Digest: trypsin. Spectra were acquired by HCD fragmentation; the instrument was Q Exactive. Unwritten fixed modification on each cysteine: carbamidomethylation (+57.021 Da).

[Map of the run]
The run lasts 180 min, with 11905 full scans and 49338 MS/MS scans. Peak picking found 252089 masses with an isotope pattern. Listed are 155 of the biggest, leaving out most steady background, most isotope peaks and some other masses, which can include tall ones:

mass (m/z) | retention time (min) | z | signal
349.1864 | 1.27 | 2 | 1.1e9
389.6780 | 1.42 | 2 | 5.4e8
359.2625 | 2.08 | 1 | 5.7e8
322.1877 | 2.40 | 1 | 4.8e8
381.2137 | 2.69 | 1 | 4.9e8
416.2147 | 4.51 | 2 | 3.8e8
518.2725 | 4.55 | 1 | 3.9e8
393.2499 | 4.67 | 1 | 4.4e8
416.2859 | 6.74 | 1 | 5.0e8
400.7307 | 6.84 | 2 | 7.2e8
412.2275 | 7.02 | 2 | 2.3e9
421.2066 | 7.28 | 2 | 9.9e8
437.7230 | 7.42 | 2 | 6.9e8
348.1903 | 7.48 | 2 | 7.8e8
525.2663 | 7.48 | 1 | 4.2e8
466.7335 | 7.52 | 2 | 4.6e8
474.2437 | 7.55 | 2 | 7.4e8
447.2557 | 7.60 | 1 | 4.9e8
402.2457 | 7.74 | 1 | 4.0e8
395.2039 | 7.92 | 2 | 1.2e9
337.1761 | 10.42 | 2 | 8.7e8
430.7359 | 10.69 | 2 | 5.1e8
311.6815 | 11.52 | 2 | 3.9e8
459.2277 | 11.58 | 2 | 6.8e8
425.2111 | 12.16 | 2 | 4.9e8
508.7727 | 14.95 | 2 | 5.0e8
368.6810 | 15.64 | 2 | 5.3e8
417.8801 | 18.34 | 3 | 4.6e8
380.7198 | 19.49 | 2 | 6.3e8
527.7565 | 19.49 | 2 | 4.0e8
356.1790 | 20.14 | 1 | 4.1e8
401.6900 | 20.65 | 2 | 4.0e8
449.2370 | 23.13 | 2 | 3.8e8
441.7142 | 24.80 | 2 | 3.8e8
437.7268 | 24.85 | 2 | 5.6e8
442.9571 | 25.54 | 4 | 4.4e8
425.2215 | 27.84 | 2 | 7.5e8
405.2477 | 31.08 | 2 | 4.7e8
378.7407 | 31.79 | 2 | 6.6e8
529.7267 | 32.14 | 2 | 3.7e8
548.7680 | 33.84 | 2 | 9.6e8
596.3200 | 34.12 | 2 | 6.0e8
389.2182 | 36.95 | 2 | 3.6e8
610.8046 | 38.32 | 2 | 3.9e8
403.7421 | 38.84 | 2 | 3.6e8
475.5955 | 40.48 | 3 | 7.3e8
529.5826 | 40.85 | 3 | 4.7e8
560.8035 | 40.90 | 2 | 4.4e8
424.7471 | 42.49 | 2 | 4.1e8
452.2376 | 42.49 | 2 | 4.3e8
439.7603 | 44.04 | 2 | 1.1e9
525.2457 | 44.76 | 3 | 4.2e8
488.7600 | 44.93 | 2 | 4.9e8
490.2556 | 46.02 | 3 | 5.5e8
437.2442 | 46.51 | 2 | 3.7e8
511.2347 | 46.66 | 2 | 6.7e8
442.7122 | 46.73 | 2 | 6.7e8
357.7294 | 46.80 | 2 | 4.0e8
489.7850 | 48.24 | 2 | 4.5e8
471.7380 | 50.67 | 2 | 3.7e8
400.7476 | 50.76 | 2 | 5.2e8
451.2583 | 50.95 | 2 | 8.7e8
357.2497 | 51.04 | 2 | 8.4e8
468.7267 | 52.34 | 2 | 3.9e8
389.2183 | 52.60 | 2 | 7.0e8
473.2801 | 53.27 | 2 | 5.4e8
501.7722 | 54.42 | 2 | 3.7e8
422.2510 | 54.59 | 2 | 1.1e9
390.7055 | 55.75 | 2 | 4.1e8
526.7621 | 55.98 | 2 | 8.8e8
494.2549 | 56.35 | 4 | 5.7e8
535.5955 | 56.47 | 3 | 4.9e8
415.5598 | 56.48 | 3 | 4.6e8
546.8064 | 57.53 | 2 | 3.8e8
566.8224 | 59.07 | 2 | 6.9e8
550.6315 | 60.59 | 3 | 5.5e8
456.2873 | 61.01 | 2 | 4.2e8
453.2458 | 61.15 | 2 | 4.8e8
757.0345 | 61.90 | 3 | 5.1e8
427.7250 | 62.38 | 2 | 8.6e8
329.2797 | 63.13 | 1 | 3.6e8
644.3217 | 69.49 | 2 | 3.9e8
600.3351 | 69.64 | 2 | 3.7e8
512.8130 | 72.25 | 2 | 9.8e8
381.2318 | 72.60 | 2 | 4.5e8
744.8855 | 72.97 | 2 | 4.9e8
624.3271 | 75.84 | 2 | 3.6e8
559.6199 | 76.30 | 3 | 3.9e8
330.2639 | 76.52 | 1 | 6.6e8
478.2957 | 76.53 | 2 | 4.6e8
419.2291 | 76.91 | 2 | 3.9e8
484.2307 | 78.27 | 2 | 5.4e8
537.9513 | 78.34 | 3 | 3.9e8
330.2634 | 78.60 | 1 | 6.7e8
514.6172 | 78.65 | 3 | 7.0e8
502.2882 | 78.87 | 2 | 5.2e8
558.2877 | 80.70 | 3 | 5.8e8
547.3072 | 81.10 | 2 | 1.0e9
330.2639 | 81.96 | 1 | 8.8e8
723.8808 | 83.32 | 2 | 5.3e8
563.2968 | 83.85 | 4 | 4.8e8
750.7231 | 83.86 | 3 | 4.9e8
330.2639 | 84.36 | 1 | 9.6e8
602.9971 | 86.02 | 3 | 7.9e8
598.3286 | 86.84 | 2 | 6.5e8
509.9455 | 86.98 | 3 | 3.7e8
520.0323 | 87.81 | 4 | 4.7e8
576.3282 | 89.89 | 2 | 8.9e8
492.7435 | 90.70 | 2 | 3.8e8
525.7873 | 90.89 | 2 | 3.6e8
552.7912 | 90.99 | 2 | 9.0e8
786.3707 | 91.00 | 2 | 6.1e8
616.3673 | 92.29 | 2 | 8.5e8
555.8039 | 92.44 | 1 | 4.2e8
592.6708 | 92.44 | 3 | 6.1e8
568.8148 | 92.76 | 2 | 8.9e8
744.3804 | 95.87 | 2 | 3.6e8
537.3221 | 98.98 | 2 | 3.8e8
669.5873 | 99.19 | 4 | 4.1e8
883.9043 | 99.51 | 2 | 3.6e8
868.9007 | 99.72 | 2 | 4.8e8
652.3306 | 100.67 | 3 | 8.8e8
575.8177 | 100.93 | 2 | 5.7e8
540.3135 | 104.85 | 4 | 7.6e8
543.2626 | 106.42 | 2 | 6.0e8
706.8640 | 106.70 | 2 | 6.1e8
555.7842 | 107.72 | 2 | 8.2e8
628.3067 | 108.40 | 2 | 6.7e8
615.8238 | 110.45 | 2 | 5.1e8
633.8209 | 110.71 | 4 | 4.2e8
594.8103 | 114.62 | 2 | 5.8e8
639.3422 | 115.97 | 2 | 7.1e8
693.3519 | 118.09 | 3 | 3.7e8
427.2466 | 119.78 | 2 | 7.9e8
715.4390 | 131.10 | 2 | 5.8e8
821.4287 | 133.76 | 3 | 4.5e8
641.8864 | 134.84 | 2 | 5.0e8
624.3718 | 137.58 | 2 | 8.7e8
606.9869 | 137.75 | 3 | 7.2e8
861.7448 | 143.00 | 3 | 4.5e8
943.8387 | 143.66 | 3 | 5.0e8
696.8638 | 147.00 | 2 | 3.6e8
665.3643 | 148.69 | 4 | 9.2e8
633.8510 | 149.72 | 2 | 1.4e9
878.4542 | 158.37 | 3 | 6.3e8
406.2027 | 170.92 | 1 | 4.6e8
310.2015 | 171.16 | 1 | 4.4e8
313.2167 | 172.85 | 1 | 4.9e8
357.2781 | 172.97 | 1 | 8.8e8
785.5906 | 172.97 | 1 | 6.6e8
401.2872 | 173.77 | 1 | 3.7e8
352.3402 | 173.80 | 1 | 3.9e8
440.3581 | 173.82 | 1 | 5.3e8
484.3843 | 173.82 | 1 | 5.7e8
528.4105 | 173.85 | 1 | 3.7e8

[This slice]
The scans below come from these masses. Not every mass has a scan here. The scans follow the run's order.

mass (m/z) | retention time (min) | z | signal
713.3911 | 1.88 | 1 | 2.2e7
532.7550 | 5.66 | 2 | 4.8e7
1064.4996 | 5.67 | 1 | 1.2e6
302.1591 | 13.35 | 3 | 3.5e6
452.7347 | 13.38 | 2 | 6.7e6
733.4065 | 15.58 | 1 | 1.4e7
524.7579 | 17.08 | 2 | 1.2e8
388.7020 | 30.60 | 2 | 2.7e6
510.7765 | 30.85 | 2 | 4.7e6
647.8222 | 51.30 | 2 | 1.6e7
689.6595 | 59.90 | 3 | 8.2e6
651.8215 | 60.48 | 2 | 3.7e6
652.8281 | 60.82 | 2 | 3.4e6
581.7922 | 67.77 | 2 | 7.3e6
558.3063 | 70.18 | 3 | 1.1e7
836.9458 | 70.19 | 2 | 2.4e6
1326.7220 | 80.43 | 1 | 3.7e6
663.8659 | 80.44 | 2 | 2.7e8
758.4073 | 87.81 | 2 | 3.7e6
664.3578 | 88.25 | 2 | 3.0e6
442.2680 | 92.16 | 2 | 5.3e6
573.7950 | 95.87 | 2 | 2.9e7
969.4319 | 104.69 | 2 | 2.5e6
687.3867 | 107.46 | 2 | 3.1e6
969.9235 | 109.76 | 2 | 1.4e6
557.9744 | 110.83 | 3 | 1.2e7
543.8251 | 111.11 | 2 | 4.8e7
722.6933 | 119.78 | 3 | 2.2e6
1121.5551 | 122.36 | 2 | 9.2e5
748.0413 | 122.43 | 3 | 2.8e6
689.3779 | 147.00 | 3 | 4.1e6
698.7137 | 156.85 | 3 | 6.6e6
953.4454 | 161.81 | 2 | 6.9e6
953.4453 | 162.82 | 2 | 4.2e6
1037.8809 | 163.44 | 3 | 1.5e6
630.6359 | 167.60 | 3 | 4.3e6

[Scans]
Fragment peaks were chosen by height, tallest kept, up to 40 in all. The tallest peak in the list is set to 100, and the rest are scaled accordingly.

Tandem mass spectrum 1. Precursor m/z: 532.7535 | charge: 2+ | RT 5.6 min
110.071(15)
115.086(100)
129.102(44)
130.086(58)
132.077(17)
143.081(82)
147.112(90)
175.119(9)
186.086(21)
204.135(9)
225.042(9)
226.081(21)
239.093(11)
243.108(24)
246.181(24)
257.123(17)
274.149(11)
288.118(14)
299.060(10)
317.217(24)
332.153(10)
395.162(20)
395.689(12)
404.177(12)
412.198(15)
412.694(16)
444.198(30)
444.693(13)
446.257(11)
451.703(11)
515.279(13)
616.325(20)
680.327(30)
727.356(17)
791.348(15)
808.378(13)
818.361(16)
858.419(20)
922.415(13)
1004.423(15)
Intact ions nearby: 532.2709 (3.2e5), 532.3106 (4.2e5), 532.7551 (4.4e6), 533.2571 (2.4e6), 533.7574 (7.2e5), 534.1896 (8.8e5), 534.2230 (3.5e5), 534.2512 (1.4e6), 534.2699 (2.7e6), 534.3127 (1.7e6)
Peak identities:
115.086: a2+
129.102: y1-H2O+
130.086: y1-NH3+
143.081: b2+
147.112: y1+
186.086: int(AN)
243.108: int(NQ)
246.181: y2+
257.123: b3+
288.118: int(SEA)
317.217: y3+
332.153: y6-NH3++
395.689: y7-H2O++
446.257: y4+
515.279: y5-H2O+
616.325: y6-CH4SO+
680.327: y6+
791.348: y7-NH3+
808.378: y7+
922.415: y8+
Peptide call: AANQM[Oxidation]SEAVK
Chance of being right: 0.99
Other contenders: none

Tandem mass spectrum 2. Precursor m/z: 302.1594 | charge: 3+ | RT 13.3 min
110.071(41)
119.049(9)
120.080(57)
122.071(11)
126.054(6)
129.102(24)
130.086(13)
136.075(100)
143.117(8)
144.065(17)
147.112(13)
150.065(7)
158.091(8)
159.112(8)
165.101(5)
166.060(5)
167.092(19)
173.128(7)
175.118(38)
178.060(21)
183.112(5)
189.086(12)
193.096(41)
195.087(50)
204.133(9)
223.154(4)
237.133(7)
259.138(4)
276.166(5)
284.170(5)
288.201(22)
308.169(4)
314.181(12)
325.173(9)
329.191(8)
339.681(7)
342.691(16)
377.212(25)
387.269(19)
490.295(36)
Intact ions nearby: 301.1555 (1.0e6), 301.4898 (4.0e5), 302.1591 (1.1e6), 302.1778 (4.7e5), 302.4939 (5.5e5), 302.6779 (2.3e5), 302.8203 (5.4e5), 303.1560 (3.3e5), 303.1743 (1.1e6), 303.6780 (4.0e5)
Peak identities:
110.071: Imm-H
136.075: Imm-Y
158.091: y1-NH3+
167.092: int(GH-CO)
175.118: y1+
193.096: a2+
195.087: int(GH)
259.138: y2-NH3+
276.166: y2+
308.169: int(GHI)
314.181: y5++
342.691: y6++
377.212: y3+
490.295: y4+
Peptide call: GYGHITTR
Chance of being right: 0.99
Other contenders: none

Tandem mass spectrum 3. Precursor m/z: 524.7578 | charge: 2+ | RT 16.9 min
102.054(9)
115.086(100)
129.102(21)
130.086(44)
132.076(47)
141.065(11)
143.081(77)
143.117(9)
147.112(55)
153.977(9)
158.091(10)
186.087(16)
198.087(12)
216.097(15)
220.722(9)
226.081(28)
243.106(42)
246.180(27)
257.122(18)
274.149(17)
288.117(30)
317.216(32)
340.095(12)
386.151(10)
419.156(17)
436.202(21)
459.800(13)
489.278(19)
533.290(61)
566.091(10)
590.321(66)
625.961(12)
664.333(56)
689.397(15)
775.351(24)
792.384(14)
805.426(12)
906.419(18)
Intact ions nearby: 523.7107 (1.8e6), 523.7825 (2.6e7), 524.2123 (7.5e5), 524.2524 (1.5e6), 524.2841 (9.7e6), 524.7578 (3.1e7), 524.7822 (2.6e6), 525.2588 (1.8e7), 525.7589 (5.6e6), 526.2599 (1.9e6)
Against scan 1, this peptide measures about 15.99 Da lighter. Recurring here: that scan's b2+, b3+, y1+, y2+ and y3+. Shifted by that mass: that scan's y6+ to 664.333, y7+ to 792.384.
Peak identities:
102.054: Imm-E
115.086: a2+
129.102: y1-H2O+
130.086: y1-NH3+
143.081: b2+
147.112: y1+
158.091: int(AN-CO)
186.087: int(AN)
243.106: int(NQ)
246.180: y2+
257.122: b3+
288.117: int(SEA)
317.216: y3+
419.156: int(MSEA)
533.290: y5+
664.333: y6+
792.384: y7+
Peptide call: AANQMSEAVK
Chance of being right: 0.99
Other contenders: none

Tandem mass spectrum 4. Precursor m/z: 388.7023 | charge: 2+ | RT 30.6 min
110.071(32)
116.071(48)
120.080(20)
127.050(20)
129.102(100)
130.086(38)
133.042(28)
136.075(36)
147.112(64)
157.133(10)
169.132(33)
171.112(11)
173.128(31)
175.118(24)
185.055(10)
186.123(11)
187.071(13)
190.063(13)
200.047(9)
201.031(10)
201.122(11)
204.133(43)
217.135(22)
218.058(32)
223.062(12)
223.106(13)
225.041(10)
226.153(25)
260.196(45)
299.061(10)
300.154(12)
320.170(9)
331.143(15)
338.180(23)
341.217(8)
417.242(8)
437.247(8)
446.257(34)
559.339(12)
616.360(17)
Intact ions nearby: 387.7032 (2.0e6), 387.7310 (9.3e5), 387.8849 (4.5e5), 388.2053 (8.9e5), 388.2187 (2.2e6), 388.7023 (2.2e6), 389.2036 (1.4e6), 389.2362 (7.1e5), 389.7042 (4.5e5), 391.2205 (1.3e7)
Peak identities:
129.102: y1-H2O+
130.086: y1-NH3+
133.042: a1+
147.112: y1+
190.063: a2+
200.047: b2-H2O+
218.058: b2+
260.196: y2+
300.154: int(IGE)
331.143: b3+
446.257: y4+
559.339: y5+
616.360: y6+
Peptide call: CGIGELK
Chance of being right: 0.98
Other contenders: none

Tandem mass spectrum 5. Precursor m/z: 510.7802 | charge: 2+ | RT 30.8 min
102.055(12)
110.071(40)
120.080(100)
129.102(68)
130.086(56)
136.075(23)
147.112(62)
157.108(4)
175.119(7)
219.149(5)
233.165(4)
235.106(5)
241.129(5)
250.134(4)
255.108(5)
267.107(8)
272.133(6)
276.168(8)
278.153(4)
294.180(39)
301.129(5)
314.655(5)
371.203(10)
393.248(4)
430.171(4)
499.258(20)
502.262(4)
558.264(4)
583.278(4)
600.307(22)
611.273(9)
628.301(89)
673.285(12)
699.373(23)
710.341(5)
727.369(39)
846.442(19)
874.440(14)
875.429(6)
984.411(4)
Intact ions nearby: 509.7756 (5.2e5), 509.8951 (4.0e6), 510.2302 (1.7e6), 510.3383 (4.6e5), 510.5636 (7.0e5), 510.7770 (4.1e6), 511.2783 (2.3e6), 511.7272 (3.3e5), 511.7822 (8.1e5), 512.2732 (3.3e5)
Peak identities:
102.055: Imm-E
120.080: Imm-F
129.102: y1-H2O+
130.086: y1-NH3+
147.112: y1+
241.129: b4-H2O++
250.134: b4++
255.108: b2-NH3+
272.133: b2+
276.168: y2-H2O+
294.180: y2+
314.655: b5++
371.203: b3+
393.248: y3+
499.258: b4+
502.262: p-NH3++
600.307: a5+
611.273: b5-NH3+
628.301: b5+
699.373: a6+
710.341: b6-NH3+
727.369: b6+
846.442: a7+
874.440: b7+
Peptide call: RDVQEVFK
Chance of being right: 0.99
Other contenders: none

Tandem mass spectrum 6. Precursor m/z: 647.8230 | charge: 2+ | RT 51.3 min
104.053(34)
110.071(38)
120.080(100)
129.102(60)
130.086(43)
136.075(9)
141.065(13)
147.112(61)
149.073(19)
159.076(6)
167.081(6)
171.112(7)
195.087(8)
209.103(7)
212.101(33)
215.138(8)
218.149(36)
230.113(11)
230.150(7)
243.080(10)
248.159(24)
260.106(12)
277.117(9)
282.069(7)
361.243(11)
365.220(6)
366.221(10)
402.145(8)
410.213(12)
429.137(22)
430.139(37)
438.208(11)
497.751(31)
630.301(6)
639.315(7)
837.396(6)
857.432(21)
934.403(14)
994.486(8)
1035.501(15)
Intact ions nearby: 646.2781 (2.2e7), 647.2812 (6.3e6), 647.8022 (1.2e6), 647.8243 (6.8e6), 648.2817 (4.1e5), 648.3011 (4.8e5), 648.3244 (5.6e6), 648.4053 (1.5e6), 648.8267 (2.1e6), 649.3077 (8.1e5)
Peak identities:
110.071: Imm-H
120.080: Imm-F
129.102: y1-H2O+
130.086: y1-NH3+
136.075: Imm-Y
141.065: b2-H2O+
147.112: y1+
159.076: b2+
195.087: int(HG)
209.103: int(AH)
212.101: b3-H2O+
215.138: int(LT)
230.113: b3+
230.150: y2-H2O+
248.159: y2+
277.117: int(FE)
361.243: y3+
410.213: a5+
438.208: b5+
497.751: y8++
639.315: p-NH3++
857.432: y7+
934.403: b9+
994.486: y8+
Peptide call: GTAAHGYFELTK
Chance of being right: 0.99
Other contenders: none

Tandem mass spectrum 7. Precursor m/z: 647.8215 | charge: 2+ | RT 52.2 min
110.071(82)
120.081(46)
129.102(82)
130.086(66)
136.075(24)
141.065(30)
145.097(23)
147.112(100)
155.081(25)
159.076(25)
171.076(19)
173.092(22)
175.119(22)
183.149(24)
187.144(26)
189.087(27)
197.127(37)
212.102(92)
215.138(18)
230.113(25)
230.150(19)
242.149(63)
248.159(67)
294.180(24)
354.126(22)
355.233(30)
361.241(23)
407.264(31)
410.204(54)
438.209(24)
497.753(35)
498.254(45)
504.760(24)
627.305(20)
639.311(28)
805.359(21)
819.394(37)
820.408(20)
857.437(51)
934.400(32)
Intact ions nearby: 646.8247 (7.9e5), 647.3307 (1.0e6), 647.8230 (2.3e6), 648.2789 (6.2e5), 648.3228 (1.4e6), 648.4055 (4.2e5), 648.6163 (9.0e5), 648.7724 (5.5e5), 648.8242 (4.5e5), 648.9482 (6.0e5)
The same precursor as scan 6. Recurring here: scan 6's b3+, b5+, b9+, y1+, y2+, y3+, y7+ and y8++.
Peak identities:
110.071: Imm-H
120.081: Imm-F
129.102: y1-H2O+
130.086: y1-NH3+
136.075: Imm-Y
141.065: b2-H2O+
145.097: int(TA-CO)
147.112: y1+
155.081: int(TA-H2O)
159.076: b2+
173.092: int(TA)
187.144: int(LT-CO)
197.127: int(LT-H2O)
212.102: b3-H2O+
215.138: int(LT)
230.113: b3+
230.150: y2-H2O+
248.159: y2+
361.241: y3+
438.209: b5+
497.753: y8++
639.311: p-NH3++
805.359: b8+
857.437: y7+
934.400: b9+
Peptide call: GTAAHGYFELTK
Chance of being right: 0.99
Other contenders: none

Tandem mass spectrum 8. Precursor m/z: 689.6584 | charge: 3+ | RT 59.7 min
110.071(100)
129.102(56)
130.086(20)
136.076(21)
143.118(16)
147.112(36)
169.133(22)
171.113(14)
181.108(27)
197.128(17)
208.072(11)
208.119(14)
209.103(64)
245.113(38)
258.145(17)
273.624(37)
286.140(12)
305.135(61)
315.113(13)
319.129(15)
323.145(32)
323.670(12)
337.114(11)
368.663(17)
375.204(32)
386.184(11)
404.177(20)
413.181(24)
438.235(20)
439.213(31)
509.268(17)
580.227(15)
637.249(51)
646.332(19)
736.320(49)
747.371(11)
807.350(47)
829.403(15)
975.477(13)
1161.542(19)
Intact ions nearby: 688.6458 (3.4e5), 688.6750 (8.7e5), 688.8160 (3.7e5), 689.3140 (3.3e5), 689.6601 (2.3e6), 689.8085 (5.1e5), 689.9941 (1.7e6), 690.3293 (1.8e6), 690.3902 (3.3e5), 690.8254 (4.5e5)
Peak identities:
110.071: Imm-H
129.102: y1-H2O+
130.086: y1-NH3+
136.076: Imm-Y
143.118: int(VA-CO)
147.112: y1+
171.113: int(VA)
181.108: a2+
209.103: b2+
258.145: y2-NH3+
286.140: int(AVD)
305.135: b3-H2O+
315.113: int(PCG)
319.129: b6++
323.145: b3+
323.670: y5++
368.663: b7++
404.177: b8++
438.235: y3+
509.268: y4+
580.227: b5+
637.249: b6+
646.332: y5+
736.320: b7+
747.371: y6+
807.350: b8+
975.477: y8+
1161.542: y10+
Peptide call: HANPCGVAVDADLTHAYQK
Chance of being right: 0.99
Other contenders: none

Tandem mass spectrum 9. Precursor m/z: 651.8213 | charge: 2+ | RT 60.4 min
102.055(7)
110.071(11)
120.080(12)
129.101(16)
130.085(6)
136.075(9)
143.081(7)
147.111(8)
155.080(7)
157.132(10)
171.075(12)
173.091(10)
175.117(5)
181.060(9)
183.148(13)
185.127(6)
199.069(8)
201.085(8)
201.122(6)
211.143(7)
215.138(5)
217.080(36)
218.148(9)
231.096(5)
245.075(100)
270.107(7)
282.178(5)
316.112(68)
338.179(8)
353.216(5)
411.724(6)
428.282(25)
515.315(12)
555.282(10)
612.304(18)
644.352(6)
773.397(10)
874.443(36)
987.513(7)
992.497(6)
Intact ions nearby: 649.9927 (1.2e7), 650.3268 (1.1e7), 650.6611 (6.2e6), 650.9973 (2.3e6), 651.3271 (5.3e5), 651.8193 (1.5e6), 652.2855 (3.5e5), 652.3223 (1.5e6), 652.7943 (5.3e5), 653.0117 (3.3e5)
Peak identities:
102.055: Imm-E
129.101: y1-H2O+
130.085: y1-NH3+
147.111: y1+
157.132: int(AI-CO)
173.091: int(EA-CO)
183.148: int(PL-CO)
185.127: int(AI)
201.085: int(EA)
201.122: y2-NH3+
211.143: int(PL)
215.138: int(IT)
217.080: a2+
218.148: y2+
231.096: int(TE)
245.075: b2+
282.178: int(PLA)
316.112: b3+
428.282: y4+
515.315: y5+
644.352: y6+
773.397: y7+
874.443: y8+
Peptide call: DEAITEESPLAK
Chance of being right: 0.99
Other contenders: none

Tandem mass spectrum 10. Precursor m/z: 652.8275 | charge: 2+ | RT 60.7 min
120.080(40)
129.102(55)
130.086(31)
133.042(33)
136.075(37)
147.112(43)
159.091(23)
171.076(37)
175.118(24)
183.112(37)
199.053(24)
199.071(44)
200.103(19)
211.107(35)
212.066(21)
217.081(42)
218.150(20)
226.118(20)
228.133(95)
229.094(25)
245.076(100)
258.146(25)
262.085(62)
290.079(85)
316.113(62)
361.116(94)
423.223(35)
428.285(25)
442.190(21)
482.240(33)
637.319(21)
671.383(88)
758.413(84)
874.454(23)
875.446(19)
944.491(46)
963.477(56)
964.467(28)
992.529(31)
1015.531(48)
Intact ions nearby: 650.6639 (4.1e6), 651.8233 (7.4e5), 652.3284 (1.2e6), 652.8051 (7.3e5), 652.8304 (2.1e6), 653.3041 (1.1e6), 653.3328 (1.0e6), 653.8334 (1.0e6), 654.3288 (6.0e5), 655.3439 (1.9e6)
Peak identities:
129.102: y1-H2O+
130.086: y1-NH3+
147.112: y1+
217.081: a2+
218.150: y2+
245.076: b2+
316.113: b3+
428.285: y4+
874.454: y8+
Peptide call: DEAITEESPLAK via the M+2 peak
Chance of being right: 0.99
Other contenders: none

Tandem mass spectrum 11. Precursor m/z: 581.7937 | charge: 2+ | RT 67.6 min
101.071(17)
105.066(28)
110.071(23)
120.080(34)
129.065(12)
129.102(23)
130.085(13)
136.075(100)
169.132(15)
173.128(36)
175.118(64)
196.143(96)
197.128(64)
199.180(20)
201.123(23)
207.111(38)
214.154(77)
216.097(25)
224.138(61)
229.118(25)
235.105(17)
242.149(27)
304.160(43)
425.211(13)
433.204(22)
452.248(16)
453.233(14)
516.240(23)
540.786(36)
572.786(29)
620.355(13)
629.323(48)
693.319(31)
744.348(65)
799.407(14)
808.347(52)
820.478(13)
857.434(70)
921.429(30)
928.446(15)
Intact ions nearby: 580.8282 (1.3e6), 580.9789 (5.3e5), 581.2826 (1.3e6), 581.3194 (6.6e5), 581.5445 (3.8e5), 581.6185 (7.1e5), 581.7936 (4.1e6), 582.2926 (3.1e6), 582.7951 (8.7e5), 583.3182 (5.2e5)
Peak identities:
101.071: a1+
175.118: y1+
214.154: a2+
224.138: b2-H2O+
242.149: b2+
304.160: y2+
433.204: y3+
452.248: b4-H2O+
453.233: b4-NH3+
516.240: y4-CH4SO+
572.786: p-H2O++
629.323: y5-CH4SO+
693.319: y5+
744.348: y6-CH4SO+
808.347: y6+
857.434: y7-CH4SO+
921.429: y7+
Peptide call: QLIDLM[Oxidation]EER
Chance of being right: 0.99
Other contenders: none

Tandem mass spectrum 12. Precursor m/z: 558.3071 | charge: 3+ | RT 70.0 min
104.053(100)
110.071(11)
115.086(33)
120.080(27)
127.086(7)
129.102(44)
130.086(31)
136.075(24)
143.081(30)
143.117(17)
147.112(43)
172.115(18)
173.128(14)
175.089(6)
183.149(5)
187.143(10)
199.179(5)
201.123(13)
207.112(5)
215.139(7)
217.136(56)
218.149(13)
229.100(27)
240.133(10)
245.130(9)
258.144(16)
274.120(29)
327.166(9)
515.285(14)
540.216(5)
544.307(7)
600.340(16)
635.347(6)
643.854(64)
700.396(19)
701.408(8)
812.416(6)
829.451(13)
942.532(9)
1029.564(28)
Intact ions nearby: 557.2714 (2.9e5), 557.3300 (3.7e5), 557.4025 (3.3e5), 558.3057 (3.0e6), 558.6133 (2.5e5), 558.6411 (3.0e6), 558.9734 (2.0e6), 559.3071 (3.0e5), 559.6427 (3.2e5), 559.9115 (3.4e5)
Peak identities:
104.053: Imm-M
115.086: a2+
129.102: y1-H2O+
130.086: y1-NH3+
143.081: b2+
147.112: y1+
201.123: y2-NH3+
217.136: int(MI-CO)
218.149: y2+
240.133: int(ISG-H2O)
245.130: int(MI)
258.144: int(ISG)
274.120: b3+
327.166: int(PTGA)
515.285: y10++
544.307: y6+
600.340: y12++
643.854: y13++
812.416: y8-NH3+
829.451: y8+
942.532: y9+
1029.564: y10+
Peptide call: AAMISGISIERPTGAAK
Chance of being right: 0.99
Other contenders: none

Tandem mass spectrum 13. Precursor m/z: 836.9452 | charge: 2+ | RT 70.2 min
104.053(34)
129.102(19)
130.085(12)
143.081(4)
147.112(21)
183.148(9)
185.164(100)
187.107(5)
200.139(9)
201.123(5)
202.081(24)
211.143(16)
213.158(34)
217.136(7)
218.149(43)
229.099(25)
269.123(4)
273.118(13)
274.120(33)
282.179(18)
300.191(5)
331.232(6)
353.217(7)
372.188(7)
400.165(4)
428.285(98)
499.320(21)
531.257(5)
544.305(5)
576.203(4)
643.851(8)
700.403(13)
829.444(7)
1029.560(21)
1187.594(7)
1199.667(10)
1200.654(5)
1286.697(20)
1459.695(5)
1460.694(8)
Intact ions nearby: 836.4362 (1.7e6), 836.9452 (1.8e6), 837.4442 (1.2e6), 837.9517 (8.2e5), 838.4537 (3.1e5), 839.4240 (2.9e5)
Same neutral mass as scan 12, at another charge and at about the same time. Shared peaks include scan 12's b2+, b3+, y1+, y2+, y6+, y8+, y10+ and y13++.
Peak identities:
104.053: Imm-M
129.102: y1-H2O+
130.085: y1-NH3+
143.081: b2+
147.112: y1+
200.139: y2-H2O+
201.123: y2-NH3+
218.149: y2+
274.120: b3+
531.257: b6+
544.305: y6+
643.851: y13++
700.403: y7+
829.444: y8+
1029.560: y10+
1199.667: y12+
1286.697: y13+
Peptide call: AAMISGISIERPTGAAK
Chance of being right: 0.90
Other contenders: none

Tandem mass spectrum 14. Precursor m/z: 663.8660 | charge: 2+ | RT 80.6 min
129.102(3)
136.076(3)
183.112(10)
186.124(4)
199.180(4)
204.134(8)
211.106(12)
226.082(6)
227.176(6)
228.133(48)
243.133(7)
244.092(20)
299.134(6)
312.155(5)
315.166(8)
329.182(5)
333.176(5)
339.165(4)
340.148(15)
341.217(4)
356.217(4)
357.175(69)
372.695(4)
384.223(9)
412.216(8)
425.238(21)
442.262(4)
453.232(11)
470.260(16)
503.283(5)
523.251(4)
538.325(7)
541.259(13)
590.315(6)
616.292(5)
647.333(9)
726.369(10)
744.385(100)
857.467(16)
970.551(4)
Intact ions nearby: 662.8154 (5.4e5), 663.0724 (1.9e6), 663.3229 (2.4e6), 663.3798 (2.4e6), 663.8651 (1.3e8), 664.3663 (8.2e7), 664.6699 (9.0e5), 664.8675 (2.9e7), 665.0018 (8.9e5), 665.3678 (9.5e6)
Peak identities:
129.102: y1-H2O+
186.124: y2-H2O+
199.180: int(LL-CO)
204.134: y2+
211.106: b2-NH3+
226.082: int(NE-H2O)
227.176: int(LL)
228.133: b2+
243.133: int(EL)
244.092: int(NE)
299.134: int(PGSG)
315.166: y3-H2O+
329.182: a3+
333.176: y3+
339.165: b3-H2O+
340.148: b3-NH3+
356.217: int(ELL)
357.175: b3+
372.695: y8++
412.216: int(PGSGL)
442.262: a4+
453.232: b4-NH3+
470.260: b4+
503.283: y5+
541.259: int(PGSGLE)
590.315: y6+
647.333: y7+
726.369: y8-H2O+
744.385: y8+
857.467: y9+
970.551: y10+
Peptide call: LNELLPGSGLEGK
Chance of being right: 0.99
Other contenders: none

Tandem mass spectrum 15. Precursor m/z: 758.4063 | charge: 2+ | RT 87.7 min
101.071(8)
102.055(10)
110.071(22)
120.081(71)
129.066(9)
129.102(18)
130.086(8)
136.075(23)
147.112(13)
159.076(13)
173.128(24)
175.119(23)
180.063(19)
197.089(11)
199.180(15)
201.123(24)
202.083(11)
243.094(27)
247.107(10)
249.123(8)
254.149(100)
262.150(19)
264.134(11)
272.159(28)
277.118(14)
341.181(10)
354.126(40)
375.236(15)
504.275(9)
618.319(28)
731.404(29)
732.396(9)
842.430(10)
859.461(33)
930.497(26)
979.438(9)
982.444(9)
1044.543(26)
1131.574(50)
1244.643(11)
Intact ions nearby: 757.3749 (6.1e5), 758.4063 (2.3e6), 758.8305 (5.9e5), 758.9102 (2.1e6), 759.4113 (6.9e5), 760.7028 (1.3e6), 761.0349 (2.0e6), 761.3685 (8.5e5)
Peak identities:
101.071: Imm-Q
102.055: Imm-E
159.076: b2+
173.128: int(SL-CO)
175.119: y1+
201.123: int(SL)
202.083: int(SN)
254.149: b3-H2O+
262.150: y2+
272.159: b3+
375.236: y3+
504.275: y4+
618.319: y5+
731.404: y6+
842.430: y7-NH3+
859.461: y7+
930.497: y8+
1044.543: y9+
1131.574: y10+
1244.643: y11+
Peptide call: ASLLSNAQLNEISR
Chance of being right: 0.99
Other contenders: none

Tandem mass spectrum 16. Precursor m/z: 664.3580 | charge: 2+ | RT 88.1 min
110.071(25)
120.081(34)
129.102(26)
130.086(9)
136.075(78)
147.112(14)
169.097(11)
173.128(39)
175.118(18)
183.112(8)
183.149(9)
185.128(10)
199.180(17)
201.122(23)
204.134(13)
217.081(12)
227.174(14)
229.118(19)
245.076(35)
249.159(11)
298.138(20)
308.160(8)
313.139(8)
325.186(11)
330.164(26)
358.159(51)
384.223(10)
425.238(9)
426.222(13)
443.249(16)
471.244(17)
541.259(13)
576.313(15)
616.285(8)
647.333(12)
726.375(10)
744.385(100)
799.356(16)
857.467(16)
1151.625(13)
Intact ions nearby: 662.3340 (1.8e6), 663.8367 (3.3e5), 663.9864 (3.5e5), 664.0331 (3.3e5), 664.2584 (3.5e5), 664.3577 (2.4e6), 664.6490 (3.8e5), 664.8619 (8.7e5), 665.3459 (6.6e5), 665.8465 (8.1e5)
Against scan 14, this peptide measures about 0.98 Da heavier. Recurring here: that scan's y2+, y7+, y8+ and y9+. Moved by the same mass: scan 14's b2+ to 229.118, b3+ to 358.159, b4+ to 471.244.
Peak identities:
129.102: y1-H2O+
130.086: y1-NH3+
147.112: y1+
201.122: a2+
204.134: y2+
229.118: b2+
330.164: a3+
358.159: b3+
443.249: a4+
471.244: b4+
541.259: int(PGSGLE)
647.333: y7+
726.375: y8-H2O+
744.385: y8+
857.467: y9+
Peptide call: LN[Deamidated]ELLPGSGLEGK
Chance of being right: 0.98
Other contenders: none

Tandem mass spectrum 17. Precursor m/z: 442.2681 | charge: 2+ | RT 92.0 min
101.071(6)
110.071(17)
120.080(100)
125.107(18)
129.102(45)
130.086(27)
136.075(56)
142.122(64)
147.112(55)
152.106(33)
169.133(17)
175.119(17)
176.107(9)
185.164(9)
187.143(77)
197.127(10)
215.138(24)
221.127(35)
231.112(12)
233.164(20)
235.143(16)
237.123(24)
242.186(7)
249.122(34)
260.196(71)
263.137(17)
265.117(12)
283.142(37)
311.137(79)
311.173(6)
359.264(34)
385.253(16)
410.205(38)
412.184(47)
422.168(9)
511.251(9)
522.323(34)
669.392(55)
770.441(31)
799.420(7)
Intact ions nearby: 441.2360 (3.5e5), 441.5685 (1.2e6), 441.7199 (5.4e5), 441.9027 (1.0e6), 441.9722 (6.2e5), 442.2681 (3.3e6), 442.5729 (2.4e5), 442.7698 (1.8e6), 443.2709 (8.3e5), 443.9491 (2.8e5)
Peak identities:
120.080: Imm-F
129.102: y1-H2O+
130.086: y1-NH3+
136.075: Imm-Y
147.112: y1+
187.143: a2+
197.127: b2-H2O+
215.138: b2+
221.127: int(TF-CO)
231.112: int(TF-H2O)
235.143: int(YV-CO)
242.186: y2-H2O+
249.122: int(TF)
260.196: y2+
263.137: int(YV)
283.142: int(FY-CO)
311.137: int(FY)
359.264: y3+
410.205: int(FYV)
412.184: int(TFY)
511.251: int(TFYV)
522.323: y4+
669.392: y5+
770.441: y6+
Peptide call: LTFYVLK
Chance of being right: 0.98
Other contenders: none

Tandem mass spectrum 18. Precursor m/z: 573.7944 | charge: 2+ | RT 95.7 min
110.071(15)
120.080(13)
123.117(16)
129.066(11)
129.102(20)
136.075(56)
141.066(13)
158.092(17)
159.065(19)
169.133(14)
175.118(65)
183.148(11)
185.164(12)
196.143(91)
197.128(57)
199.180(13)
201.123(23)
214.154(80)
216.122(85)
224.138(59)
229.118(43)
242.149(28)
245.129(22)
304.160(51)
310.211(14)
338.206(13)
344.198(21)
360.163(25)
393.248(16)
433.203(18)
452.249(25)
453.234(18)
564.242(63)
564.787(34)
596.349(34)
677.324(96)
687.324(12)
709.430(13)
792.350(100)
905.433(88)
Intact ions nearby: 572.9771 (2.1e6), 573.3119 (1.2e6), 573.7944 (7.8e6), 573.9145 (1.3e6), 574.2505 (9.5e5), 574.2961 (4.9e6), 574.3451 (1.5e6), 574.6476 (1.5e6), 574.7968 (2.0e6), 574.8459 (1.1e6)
Against scan 11, the neutral mass is about 16.00 Da lighter. Shared peaks include that scan's b2+, y1+, y2+ and y3+. Shifted by that mass: that scan's y5+ to 677.324, y6+ to 792.350, y7+ to 905.433.
Peak identities:
158.092: y1-NH3+
175.118: y1+
201.123: int(ID-CO)
214.154: a2+
224.138: b2-H2O+
229.118: int(ID)
242.149: b2+
245.129: int(LM)
304.160: y2+
338.206: b3-NH3+
433.203: y3+
452.249: b4-H2O+
453.234: b4-NH3+
564.242: y4+
564.787: p-H2O++
677.324: y5+
792.350: y6+
905.433: y7+
Peptide call: QLIDLMEER
Chance of being right: 0.99
Other contenders: none

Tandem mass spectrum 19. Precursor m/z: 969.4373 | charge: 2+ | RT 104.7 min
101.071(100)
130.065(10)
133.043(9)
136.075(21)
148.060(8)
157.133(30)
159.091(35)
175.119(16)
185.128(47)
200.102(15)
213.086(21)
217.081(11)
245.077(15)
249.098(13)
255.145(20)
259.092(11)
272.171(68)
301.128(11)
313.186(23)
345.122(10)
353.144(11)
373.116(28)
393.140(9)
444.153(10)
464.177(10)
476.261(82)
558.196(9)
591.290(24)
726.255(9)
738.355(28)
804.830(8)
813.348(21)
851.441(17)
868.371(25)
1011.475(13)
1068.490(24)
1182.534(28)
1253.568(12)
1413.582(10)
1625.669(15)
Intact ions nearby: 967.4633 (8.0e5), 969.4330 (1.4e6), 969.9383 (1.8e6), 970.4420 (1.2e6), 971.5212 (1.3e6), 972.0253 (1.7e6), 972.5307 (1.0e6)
Peak identities:
101.071: Imm-Q
133.043: Imm-C(cam)
157.133: a2+
175.119: y1+
185.128: b2+
200.102: int(AQ)
213.086: int(PD)
255.145: y2-NH3+
272.171: y2+
313.186: b3+
373.116: int(PDC)
444.153: int(PDCA)
476.261: y4+
558.196: int(PDCAN)
591.290: y5+
738.355: y6+
804.830: y14-NH3++
813.348: y14++
851.441: y7+
868.371: y15-H2O++
1011.475: y8+
1068.490: y9+
1182.534: y10+
1253.568: y11+
1625.669: y14+
Peptide call: IAQPDCANGCIFDGFPR
Chance of being right: 0.99
Other contenders: none

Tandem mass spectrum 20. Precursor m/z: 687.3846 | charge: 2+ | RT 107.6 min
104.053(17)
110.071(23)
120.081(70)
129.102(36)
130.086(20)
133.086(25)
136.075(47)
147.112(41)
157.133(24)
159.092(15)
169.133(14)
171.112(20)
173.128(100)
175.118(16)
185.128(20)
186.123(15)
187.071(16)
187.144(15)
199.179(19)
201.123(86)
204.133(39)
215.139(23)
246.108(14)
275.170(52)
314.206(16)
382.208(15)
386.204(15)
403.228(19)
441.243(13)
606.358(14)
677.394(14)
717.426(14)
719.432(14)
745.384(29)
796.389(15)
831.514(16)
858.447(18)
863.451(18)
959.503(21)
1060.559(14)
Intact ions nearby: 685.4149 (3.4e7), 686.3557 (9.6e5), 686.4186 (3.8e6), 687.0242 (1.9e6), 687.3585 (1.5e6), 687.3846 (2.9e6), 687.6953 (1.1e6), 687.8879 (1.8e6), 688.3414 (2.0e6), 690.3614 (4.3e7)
Peak identities:
129.102: y1-H2O+
130.086: y1-NH3+
147.112: y1+
173.128: a2+
186.123: y2-H2O+
187.144: int(LT-CO)
201.123: b2+
204.133: y2+
215.139: int(LT)
275.170: y3+
314.206: b3+
386.204: y4-NH3+
403.228: y4+
745.384: y7+
959.503: y9+
1060.559: y10+
Peptide call: SLLTTIQN[Deamidated]VQAGK
Chance of being right: 0.55
Other contenders: SLLTTIQ[Deamidated]NVQAGK (0.45)

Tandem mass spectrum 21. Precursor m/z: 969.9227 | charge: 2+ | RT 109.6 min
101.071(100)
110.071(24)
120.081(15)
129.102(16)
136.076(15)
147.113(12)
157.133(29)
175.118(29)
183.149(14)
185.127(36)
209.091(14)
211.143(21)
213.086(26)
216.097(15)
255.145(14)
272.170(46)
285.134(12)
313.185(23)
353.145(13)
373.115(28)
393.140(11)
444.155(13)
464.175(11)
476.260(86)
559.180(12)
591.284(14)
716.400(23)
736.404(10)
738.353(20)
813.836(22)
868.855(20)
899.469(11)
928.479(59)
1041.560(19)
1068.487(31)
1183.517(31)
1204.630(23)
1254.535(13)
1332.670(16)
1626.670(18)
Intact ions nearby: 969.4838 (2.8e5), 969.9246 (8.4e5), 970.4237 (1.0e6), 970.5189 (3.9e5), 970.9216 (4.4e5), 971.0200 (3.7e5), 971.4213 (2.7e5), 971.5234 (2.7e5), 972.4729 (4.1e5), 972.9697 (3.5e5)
Compared with scan 19, this peptide measures about 0.97 Da heavier. The peaks in common include scan 19's b2+, b3+, y1+, y2+, y4+, y5+, y6+ and y9+. Moved by the same mass, divided by the ion's charge: that scan's y10+ to 1183.517, y11+ to 1254.535, y14+ to 1626.670, y14++ to 813.836.
Peak identities:
101.071: Imm-Q
120.081: Imm-F
157.133: a2+
175.118: y1+
185.127: b2+
213.086: int(PD)
255.145: y2-NH3+
272.170: y2+
313.185: b3+
373.115: int(PDC)
444.155: int(PDCA)
476.260: y4+
559.180: int(PDCAN[Deamidated])
591.284: y5+
738.353: y6+
813.836: y14++
868.855: y15-H2O++
1068.487: y9+
1183.517: y10+
1254.535: y11+
1626.670: y14+
Peptide call: IAQPDCAN[Deamidated]GCIFDGFPR
Chance of being right: 0.99
Other contenders: none

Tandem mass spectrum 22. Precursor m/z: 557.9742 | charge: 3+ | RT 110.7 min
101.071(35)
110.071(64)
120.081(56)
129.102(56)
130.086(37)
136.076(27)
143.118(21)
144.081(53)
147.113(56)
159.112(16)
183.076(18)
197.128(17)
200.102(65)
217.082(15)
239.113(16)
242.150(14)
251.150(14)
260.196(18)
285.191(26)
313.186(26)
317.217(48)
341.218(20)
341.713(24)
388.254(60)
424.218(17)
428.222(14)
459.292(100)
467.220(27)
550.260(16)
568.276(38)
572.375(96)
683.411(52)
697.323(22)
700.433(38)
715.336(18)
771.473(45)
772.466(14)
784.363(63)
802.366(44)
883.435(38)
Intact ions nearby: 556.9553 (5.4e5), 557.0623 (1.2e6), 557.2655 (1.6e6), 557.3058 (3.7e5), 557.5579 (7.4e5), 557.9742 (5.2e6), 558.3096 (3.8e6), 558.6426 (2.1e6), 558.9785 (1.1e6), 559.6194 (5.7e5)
Peak identities:
101.071: Imm-Q
110.071: Imm-H
120.081: Imm-F
129.102: y1-H2O+
130.086: y1-NH3+
147.113: y1+
159.112: y3++
200.102: int(AQ)
217.082: b2+
239.113: int(HT)
242.150: int(QL)
251.150: int(LH)
260.196: y2+
313.186: int(AQL)
317.217: y3+
388.254: y4+
459.292: y5+
467.220: b4+
550.260: b5-H2O+
568.276: b5+
572.375: y6+
683.411: y7-NH3+
697.323: b6-H2O+
700.433: y7+
715.336: b6+
771.473: y8+
784.363: b7-H2O+
802.366: b7+
883.435: b8-H2O+
Peptide call: SELHTFSVAQLAAGLK
Chance of being right: 0.99
Other contenders: none

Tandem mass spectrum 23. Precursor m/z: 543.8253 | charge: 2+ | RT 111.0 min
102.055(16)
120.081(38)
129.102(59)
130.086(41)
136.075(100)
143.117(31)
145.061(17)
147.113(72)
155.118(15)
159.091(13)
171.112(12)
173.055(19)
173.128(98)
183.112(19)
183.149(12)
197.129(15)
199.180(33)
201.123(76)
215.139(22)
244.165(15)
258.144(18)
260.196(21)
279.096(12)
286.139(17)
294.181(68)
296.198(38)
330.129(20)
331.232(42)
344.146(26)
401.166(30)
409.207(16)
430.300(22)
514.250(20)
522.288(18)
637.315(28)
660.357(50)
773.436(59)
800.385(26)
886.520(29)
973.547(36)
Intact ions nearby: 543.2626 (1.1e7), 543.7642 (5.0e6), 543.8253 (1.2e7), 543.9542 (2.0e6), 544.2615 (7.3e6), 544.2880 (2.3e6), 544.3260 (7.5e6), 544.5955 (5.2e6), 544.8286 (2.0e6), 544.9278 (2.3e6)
Peak identities:
129.102: y1-H2O+
130.086: y1-NH3+
143.117: int(VA-CO)
147.113: y1+
171.112: int(VA)
173.128: a2+
183.112: b2-H2O+
201.123: b2+
260.196: y2+
286.139: int(DVA)
296.198: b3-H2O+
330.129: int(DDV)
331.232: y3+
344.146: int(LDD)
401.166: int(DDVA)
430.300: y4+
660.357: y6+
773.436: y7+
886.520: y8+
973.547: y9+
Peptide call: LSLLDDVALK
Chance of being right: 0.99
Other contenders: none

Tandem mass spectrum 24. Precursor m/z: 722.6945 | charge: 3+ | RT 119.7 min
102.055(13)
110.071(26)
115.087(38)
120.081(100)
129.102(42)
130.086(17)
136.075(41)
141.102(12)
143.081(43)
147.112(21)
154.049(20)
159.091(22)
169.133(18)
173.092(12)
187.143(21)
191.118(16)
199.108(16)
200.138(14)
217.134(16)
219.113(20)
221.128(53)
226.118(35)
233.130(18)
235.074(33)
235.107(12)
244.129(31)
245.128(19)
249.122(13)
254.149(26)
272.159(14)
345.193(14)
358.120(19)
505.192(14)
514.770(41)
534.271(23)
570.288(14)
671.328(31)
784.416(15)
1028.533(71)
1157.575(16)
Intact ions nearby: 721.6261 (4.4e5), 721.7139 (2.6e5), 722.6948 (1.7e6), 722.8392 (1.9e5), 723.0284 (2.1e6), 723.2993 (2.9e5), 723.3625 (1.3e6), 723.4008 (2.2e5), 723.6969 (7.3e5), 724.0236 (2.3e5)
Peak identities:
102.055: Imm-E
110.071: Imm-H
115.087: a2+
120.081: Imm-F
129.102: y1-H2O+
130.086: y1-NH3+
143.081: b2+
147.112: y1+
173.092: int(AT)
217.134: int(PF-CO)
221.128: int(TF-CO)
226.118: b3-H2O+
235.074: int(SM[Oxidation])
235.107: int(FS)
244.129: b3+
245.128: int(PF)
249.122: int(TF)
254.149: int(IGT-H2O)
272.159: int(IGT)
514.770: y8++
534.271: y4+
570.288: y9-H2O++
671.328: y5+
784.416: y6+
1028.533: y8+
1157.575: y9+
Peptide call: AATFSM[Oxidation]IGTIEPFLHCNLK
Chance of being right: 0.90
Other contenders: none

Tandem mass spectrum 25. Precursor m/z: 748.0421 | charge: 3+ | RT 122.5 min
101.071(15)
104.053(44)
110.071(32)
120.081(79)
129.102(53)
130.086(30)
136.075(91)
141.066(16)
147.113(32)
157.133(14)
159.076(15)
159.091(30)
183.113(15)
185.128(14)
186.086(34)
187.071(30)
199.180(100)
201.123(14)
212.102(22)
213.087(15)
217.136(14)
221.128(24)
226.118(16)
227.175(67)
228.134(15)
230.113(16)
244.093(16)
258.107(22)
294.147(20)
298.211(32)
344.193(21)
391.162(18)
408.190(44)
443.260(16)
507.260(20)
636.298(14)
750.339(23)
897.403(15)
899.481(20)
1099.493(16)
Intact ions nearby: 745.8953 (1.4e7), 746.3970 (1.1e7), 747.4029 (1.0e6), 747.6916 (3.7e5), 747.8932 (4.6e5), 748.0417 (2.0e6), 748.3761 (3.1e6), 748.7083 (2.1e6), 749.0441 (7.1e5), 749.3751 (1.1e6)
Peak identities:
101.071: Imm-Q
104.053: Imm-M
120.081: Imm-F
129.102: y1-H2O+
130.086: y1-NH3+
147.113: y1+
157.133: int(LA-CO)
185.128: int(LA)
199.180: a2+
212.102: int(TQ-H2O)
227.175: b2+
230.113: int(TQ)
244.093: int(NE)
258.107: int(QE)
294.147: y2+
298.211: b3+
344.193: y3-CH4SO+
391.162: y3-NH3+
408.190: y3+
443.260: y4-CH4SO+
507.260: y4+
636.298: y5+
750.339: y6+
897.403: y7+
899.481: b9+
1099.493: y9+
Peptide call: LLAATQETAMLTTFNEVNM[Oxidation]K
Chance of being right: 0.99
Other contenders: none

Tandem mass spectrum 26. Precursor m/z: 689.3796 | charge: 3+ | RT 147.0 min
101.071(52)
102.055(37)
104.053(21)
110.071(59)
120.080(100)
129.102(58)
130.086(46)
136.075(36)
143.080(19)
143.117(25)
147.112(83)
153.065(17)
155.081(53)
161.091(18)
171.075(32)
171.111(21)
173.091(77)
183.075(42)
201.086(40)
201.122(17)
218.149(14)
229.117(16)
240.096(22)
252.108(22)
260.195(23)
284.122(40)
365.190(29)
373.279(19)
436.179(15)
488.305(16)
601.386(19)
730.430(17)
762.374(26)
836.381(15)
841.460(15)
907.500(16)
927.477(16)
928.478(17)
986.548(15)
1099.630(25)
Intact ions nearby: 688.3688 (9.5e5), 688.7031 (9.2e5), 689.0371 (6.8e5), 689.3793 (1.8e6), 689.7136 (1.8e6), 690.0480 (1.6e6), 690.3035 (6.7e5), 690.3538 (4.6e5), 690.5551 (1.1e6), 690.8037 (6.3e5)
Peak identities:
101.071: Imm-Q
102.055: a1+
110.071: Imm-H
129.102: y1-H2O+
130.086: y1-NH3+
147.112: y1+
173.091: a2+
183.075: b2-H2O+
201.086: b2+
201.122: int(ID-CO)
229.117: int(ID)
252.108: int(NH)
260.195: y2+
284.122: b3-H2O+
365.190: int(LNH)
373.279: y3+
488.305: y4+
601.386: y5+
730.430: y6+
836.381: b8-H2O+
841.460: y7-NH3+
986.548: y8+
1099.630: y9+
Peptide call: EATSTLNHIIQQEIDLIK
Chance of being right: 0.99
Other contenders: none

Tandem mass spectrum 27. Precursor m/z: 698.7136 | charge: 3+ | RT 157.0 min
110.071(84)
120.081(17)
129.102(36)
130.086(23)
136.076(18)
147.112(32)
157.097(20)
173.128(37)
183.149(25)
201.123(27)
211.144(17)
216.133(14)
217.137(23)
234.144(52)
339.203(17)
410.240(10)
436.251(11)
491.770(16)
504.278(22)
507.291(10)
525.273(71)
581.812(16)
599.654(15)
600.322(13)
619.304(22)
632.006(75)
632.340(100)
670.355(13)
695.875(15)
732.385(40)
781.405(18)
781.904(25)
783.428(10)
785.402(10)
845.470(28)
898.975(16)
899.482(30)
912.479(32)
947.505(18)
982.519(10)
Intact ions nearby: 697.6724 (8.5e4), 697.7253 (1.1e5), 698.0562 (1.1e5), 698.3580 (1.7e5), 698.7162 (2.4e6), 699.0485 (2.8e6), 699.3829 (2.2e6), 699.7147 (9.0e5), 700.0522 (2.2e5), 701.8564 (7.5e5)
Peak identities:
110.071: Imm-H
129.102: y1-H2O+
130.086: y1-NH3+
136.076: Imm-Y
147.112: y1+
157.097: int(GV)
173.128: a2+
183.149: int(PL-CO)
201.123: b2+
211.144: int(PL)
216.133: y2-H2O+
234.144: y2+
339.203: int(PLQ)
410.240: int(PLQA)
436.251: int(PPLQ)
491.770: y9++
504.278: y5+
507.291: int(PPLQA)
599.654: y16+++
619.304: y6+
632.006: y17+++
632.340: y17+++ 13C
670.355: int(PPLQAY)
732.385: y7+
785.402: y14-NH3++
845.470: y8+
898.975: y16++
899.482: y16++ 13C
947.505: y17++
982.519: y9+
Peptide call: ISPPLQAYIEHLLDNGVSK
Chance of being right: 0.99
Other contenders: none

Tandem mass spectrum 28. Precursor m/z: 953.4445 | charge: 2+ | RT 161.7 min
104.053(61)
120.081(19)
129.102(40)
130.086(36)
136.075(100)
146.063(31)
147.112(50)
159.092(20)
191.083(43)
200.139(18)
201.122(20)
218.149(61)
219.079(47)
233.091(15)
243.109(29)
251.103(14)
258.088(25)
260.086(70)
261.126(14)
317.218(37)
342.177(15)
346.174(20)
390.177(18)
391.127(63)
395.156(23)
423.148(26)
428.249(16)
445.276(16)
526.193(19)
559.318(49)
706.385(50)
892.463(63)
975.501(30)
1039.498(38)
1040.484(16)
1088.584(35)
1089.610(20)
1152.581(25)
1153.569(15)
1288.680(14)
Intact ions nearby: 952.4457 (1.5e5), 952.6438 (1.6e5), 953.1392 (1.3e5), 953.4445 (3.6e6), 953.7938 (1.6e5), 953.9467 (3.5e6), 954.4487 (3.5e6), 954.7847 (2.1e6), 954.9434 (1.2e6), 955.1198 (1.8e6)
Peak identities:
104.053: Imm-M
120.081: Imm-F
129.102: y1-H2O+
130.086: y1-NH3+
136.075: Imm-Y
147.112: y1+
159.092: Imm-W
191.083: a2+
200.139: y2-H2O+
201.122: y2-NH3+
218.149: y2+
219.079: b2+
233.091: int(YS-H2O)
243.109: int(NQ)
251.103: int(YS)
258.088: b3-H2O+
260.086: int(SGD)
261.126: int(LM[Oxidation])
317.218: y3+
342.177: int(NQV)
390.177: int(FNQ)
391.127: b4+
423.148: int(SGDY)
428.249: y4-NH3+
445.276: y4+
559.318: y5+
706.385: y6+
892.463: y7+
975.501: y8-CH4SO+
1039.498: y8+
1088.584: y9-CH4SO+
1152.581: y9+
Peptide call: MSGDYSLLM[Oxidation]WFNQVAK
Chance of being right: 0.75
Other contenders: none

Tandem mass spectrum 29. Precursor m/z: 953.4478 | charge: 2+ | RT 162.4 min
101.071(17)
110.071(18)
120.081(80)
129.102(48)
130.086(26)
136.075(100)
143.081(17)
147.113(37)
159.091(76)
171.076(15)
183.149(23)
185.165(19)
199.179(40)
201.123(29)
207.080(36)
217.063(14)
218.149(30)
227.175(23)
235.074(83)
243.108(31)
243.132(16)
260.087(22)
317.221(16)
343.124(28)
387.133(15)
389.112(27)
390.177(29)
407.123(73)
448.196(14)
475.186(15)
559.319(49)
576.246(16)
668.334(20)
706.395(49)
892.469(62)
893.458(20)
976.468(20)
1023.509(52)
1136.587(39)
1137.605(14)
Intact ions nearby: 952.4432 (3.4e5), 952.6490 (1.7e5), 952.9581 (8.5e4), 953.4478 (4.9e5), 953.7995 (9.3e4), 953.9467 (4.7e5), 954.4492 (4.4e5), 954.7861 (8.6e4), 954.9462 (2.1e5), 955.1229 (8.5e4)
Peak identities:
101.071: Imm-Q
120.081: Imm-F
129.102: y1-H2O+
130.086: y1-NH3+
136.075: Imm-Y
147.113: y1+
159.091: Imm-W
171.076: b2-CH4SO+
199.179: int(LL-CO)
201.123: y2-NH3+
207.080: a2+
217.063: b2-H2O+
218.149: y2+
227.175: int(LL)
235.074: b2+
243.108: int(NQ)
260.087: int(SGD)
317.221: y3+
343.124: b4-CH4SO+
389.112: b4-H2O+
390.177: int(FNQ)
407.123: b4+
448.196: int(WFN)
559.319: y5+
706.395: y6+
892.469: y7+
1023.509: y8+
1136.587: y9+
Peptide call: M[Oxidation]SGDYSLLMWFNQVAK
Chance of being right: 0.75
Other contenders: none

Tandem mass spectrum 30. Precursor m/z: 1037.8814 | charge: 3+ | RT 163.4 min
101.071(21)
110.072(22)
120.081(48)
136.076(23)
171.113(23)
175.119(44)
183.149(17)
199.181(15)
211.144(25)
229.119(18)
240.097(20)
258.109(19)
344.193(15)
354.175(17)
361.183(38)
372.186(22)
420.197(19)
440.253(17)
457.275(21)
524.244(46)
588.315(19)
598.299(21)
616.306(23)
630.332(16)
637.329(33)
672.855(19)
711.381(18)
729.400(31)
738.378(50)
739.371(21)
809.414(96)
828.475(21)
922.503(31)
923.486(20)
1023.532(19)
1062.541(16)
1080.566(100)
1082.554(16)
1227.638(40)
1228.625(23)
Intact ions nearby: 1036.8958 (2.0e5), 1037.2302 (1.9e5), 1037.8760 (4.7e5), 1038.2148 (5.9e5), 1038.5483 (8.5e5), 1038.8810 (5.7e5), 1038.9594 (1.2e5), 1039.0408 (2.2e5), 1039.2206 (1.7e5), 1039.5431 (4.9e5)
Peak identities:
101.071: Imm-Q
110.072: Imm-H
120.081: Imm-F
136.076: Imm-Y
171.113: b2+
175.119: y1+
183.149: int(LP-CO)
211.144: int(LP)
240.097: int(EQ-H2O)
258.109: int(EQ)
344.193: a5+
354.175: b5-H2O+
361.183: y3+
372.186: b5+
420.197: int(PNHA)
524.244: y4+
588.315: a7+
598.299: b7-H2O+
616.306: b7+
630.332: int(PNHAPL)
637.329: y5+
711.381: b8-H2O+
729.400: b8+
738.378: y6+
809.414: y7+
922.503: y8+
1080.566: y10+
1227.638: y11+
1228.625: b13-NH3+
Peptide call: IGSGGIMLPNHAPLVVAEQFGTLATLYGER
Chance of being right: 0.90
Other contenders: none

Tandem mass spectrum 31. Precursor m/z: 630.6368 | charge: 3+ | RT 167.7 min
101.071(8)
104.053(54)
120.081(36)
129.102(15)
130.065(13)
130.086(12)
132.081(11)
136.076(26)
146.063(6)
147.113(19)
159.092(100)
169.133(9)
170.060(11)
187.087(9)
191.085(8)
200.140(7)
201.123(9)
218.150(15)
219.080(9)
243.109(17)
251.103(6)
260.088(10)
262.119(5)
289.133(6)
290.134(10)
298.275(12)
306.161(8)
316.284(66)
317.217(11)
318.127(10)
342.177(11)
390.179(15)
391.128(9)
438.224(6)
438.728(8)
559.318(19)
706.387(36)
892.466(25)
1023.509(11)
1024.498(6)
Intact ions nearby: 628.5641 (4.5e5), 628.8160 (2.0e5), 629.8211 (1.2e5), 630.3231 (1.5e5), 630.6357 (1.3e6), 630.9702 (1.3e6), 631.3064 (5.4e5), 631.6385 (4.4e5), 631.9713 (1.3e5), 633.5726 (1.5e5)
Peak identities:
101.071: Imm-Q
104.053: Imm-M
120.081: Imm-F
129.102: y1-H2O+
130.086: y1-NH3+
136.076: Imm-Y
147.113: y1+
159.092: Imm-W
191.085: a2+
200.140: y2-H2O+
201.123: y2-NH3+
218.150: y2+
219.080: b2+
243.109: int(NQ)
251.103: int(YS)
260.088: int(SGD)
262.119: int(FN)
290.134: int(MW-CO)
317.217: y3+
318.127: int(MW)
342.177: int(NQV)
390.179: int(FNQ)
391.128: b4+
438.224: y7-NH3++
559.318: y5+
706.387: y6+
892.466: y7+
1023.509: y8+
Peptide call: MSGDYSLLMWFNQVAK
Chance of being right: 0.75
Other contenders: none

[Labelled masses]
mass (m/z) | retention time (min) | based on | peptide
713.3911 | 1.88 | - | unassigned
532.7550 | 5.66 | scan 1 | AANQM[Oxidation]SEAVK
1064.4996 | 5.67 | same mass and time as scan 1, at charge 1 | AANQM[Oxidation]SEAVK
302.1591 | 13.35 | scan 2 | GYGHITTR
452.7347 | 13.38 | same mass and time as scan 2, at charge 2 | GYGHITTR
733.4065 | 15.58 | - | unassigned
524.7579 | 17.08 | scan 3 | AANQMSEAVK
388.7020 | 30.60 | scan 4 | CGIGELK
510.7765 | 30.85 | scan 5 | RDVQEVFK
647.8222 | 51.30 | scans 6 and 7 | GTAAHGYFELTK
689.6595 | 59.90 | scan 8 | HANPCGVAVDADLTHAYQK
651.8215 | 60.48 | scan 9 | DEAITEESPLAK
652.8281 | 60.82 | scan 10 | DEAITEESPLAK via the M+2 peak
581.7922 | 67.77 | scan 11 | QLIDLM[Oxidation]EER
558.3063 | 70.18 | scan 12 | AAMISGISIERPTGAAK
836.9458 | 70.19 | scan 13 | AAMISGISIERPTGAAK
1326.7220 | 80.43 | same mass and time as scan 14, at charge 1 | LNELLPGSGLEGK
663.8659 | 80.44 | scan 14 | LNELLPGSGLEGK
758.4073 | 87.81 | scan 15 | ASLLSNAQLNEISR
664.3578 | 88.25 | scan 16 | LN[Deamidated]ELLPGSGLEGK
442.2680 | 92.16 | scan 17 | LTFYVLK
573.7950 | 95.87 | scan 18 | QLIDLMEER
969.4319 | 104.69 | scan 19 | IAQPDCANGCIFDGFPR
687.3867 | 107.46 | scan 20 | SLLTTIQN[Deamidated]VQAGK (site uncertain)
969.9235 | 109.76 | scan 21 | IAQPDCAN[Deamidated]GCIFDGFPR
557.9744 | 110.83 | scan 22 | SELHTFSVAQLAAGLK
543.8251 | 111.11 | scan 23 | LSLLDDVALK
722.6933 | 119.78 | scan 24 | AATFSM[Oxidation]IGTIEPFLHCNLK
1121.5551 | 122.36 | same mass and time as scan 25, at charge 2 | LLAATQETAMLTTFNEVNM[Oxidation]K
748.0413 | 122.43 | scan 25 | LLAATQETAMLTTFNEVNM[Oxidation]K
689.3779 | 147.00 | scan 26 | EATSTLNHIIQQEIDLIK
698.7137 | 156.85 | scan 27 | ISPPLQAYIEHLLDNGVSK
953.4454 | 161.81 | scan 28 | MSGDYSLLM[Oxidation]WFNQVAK (uncertain)
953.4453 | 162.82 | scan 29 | M[Oxidation]SGDYSLLMWFNQVAK (uncertain)
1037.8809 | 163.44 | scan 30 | IGSGGIMLPNHAPLVVAEQFGTLATLYGER
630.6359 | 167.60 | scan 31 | MSGDYSLLMWFNQVAK (uncertain)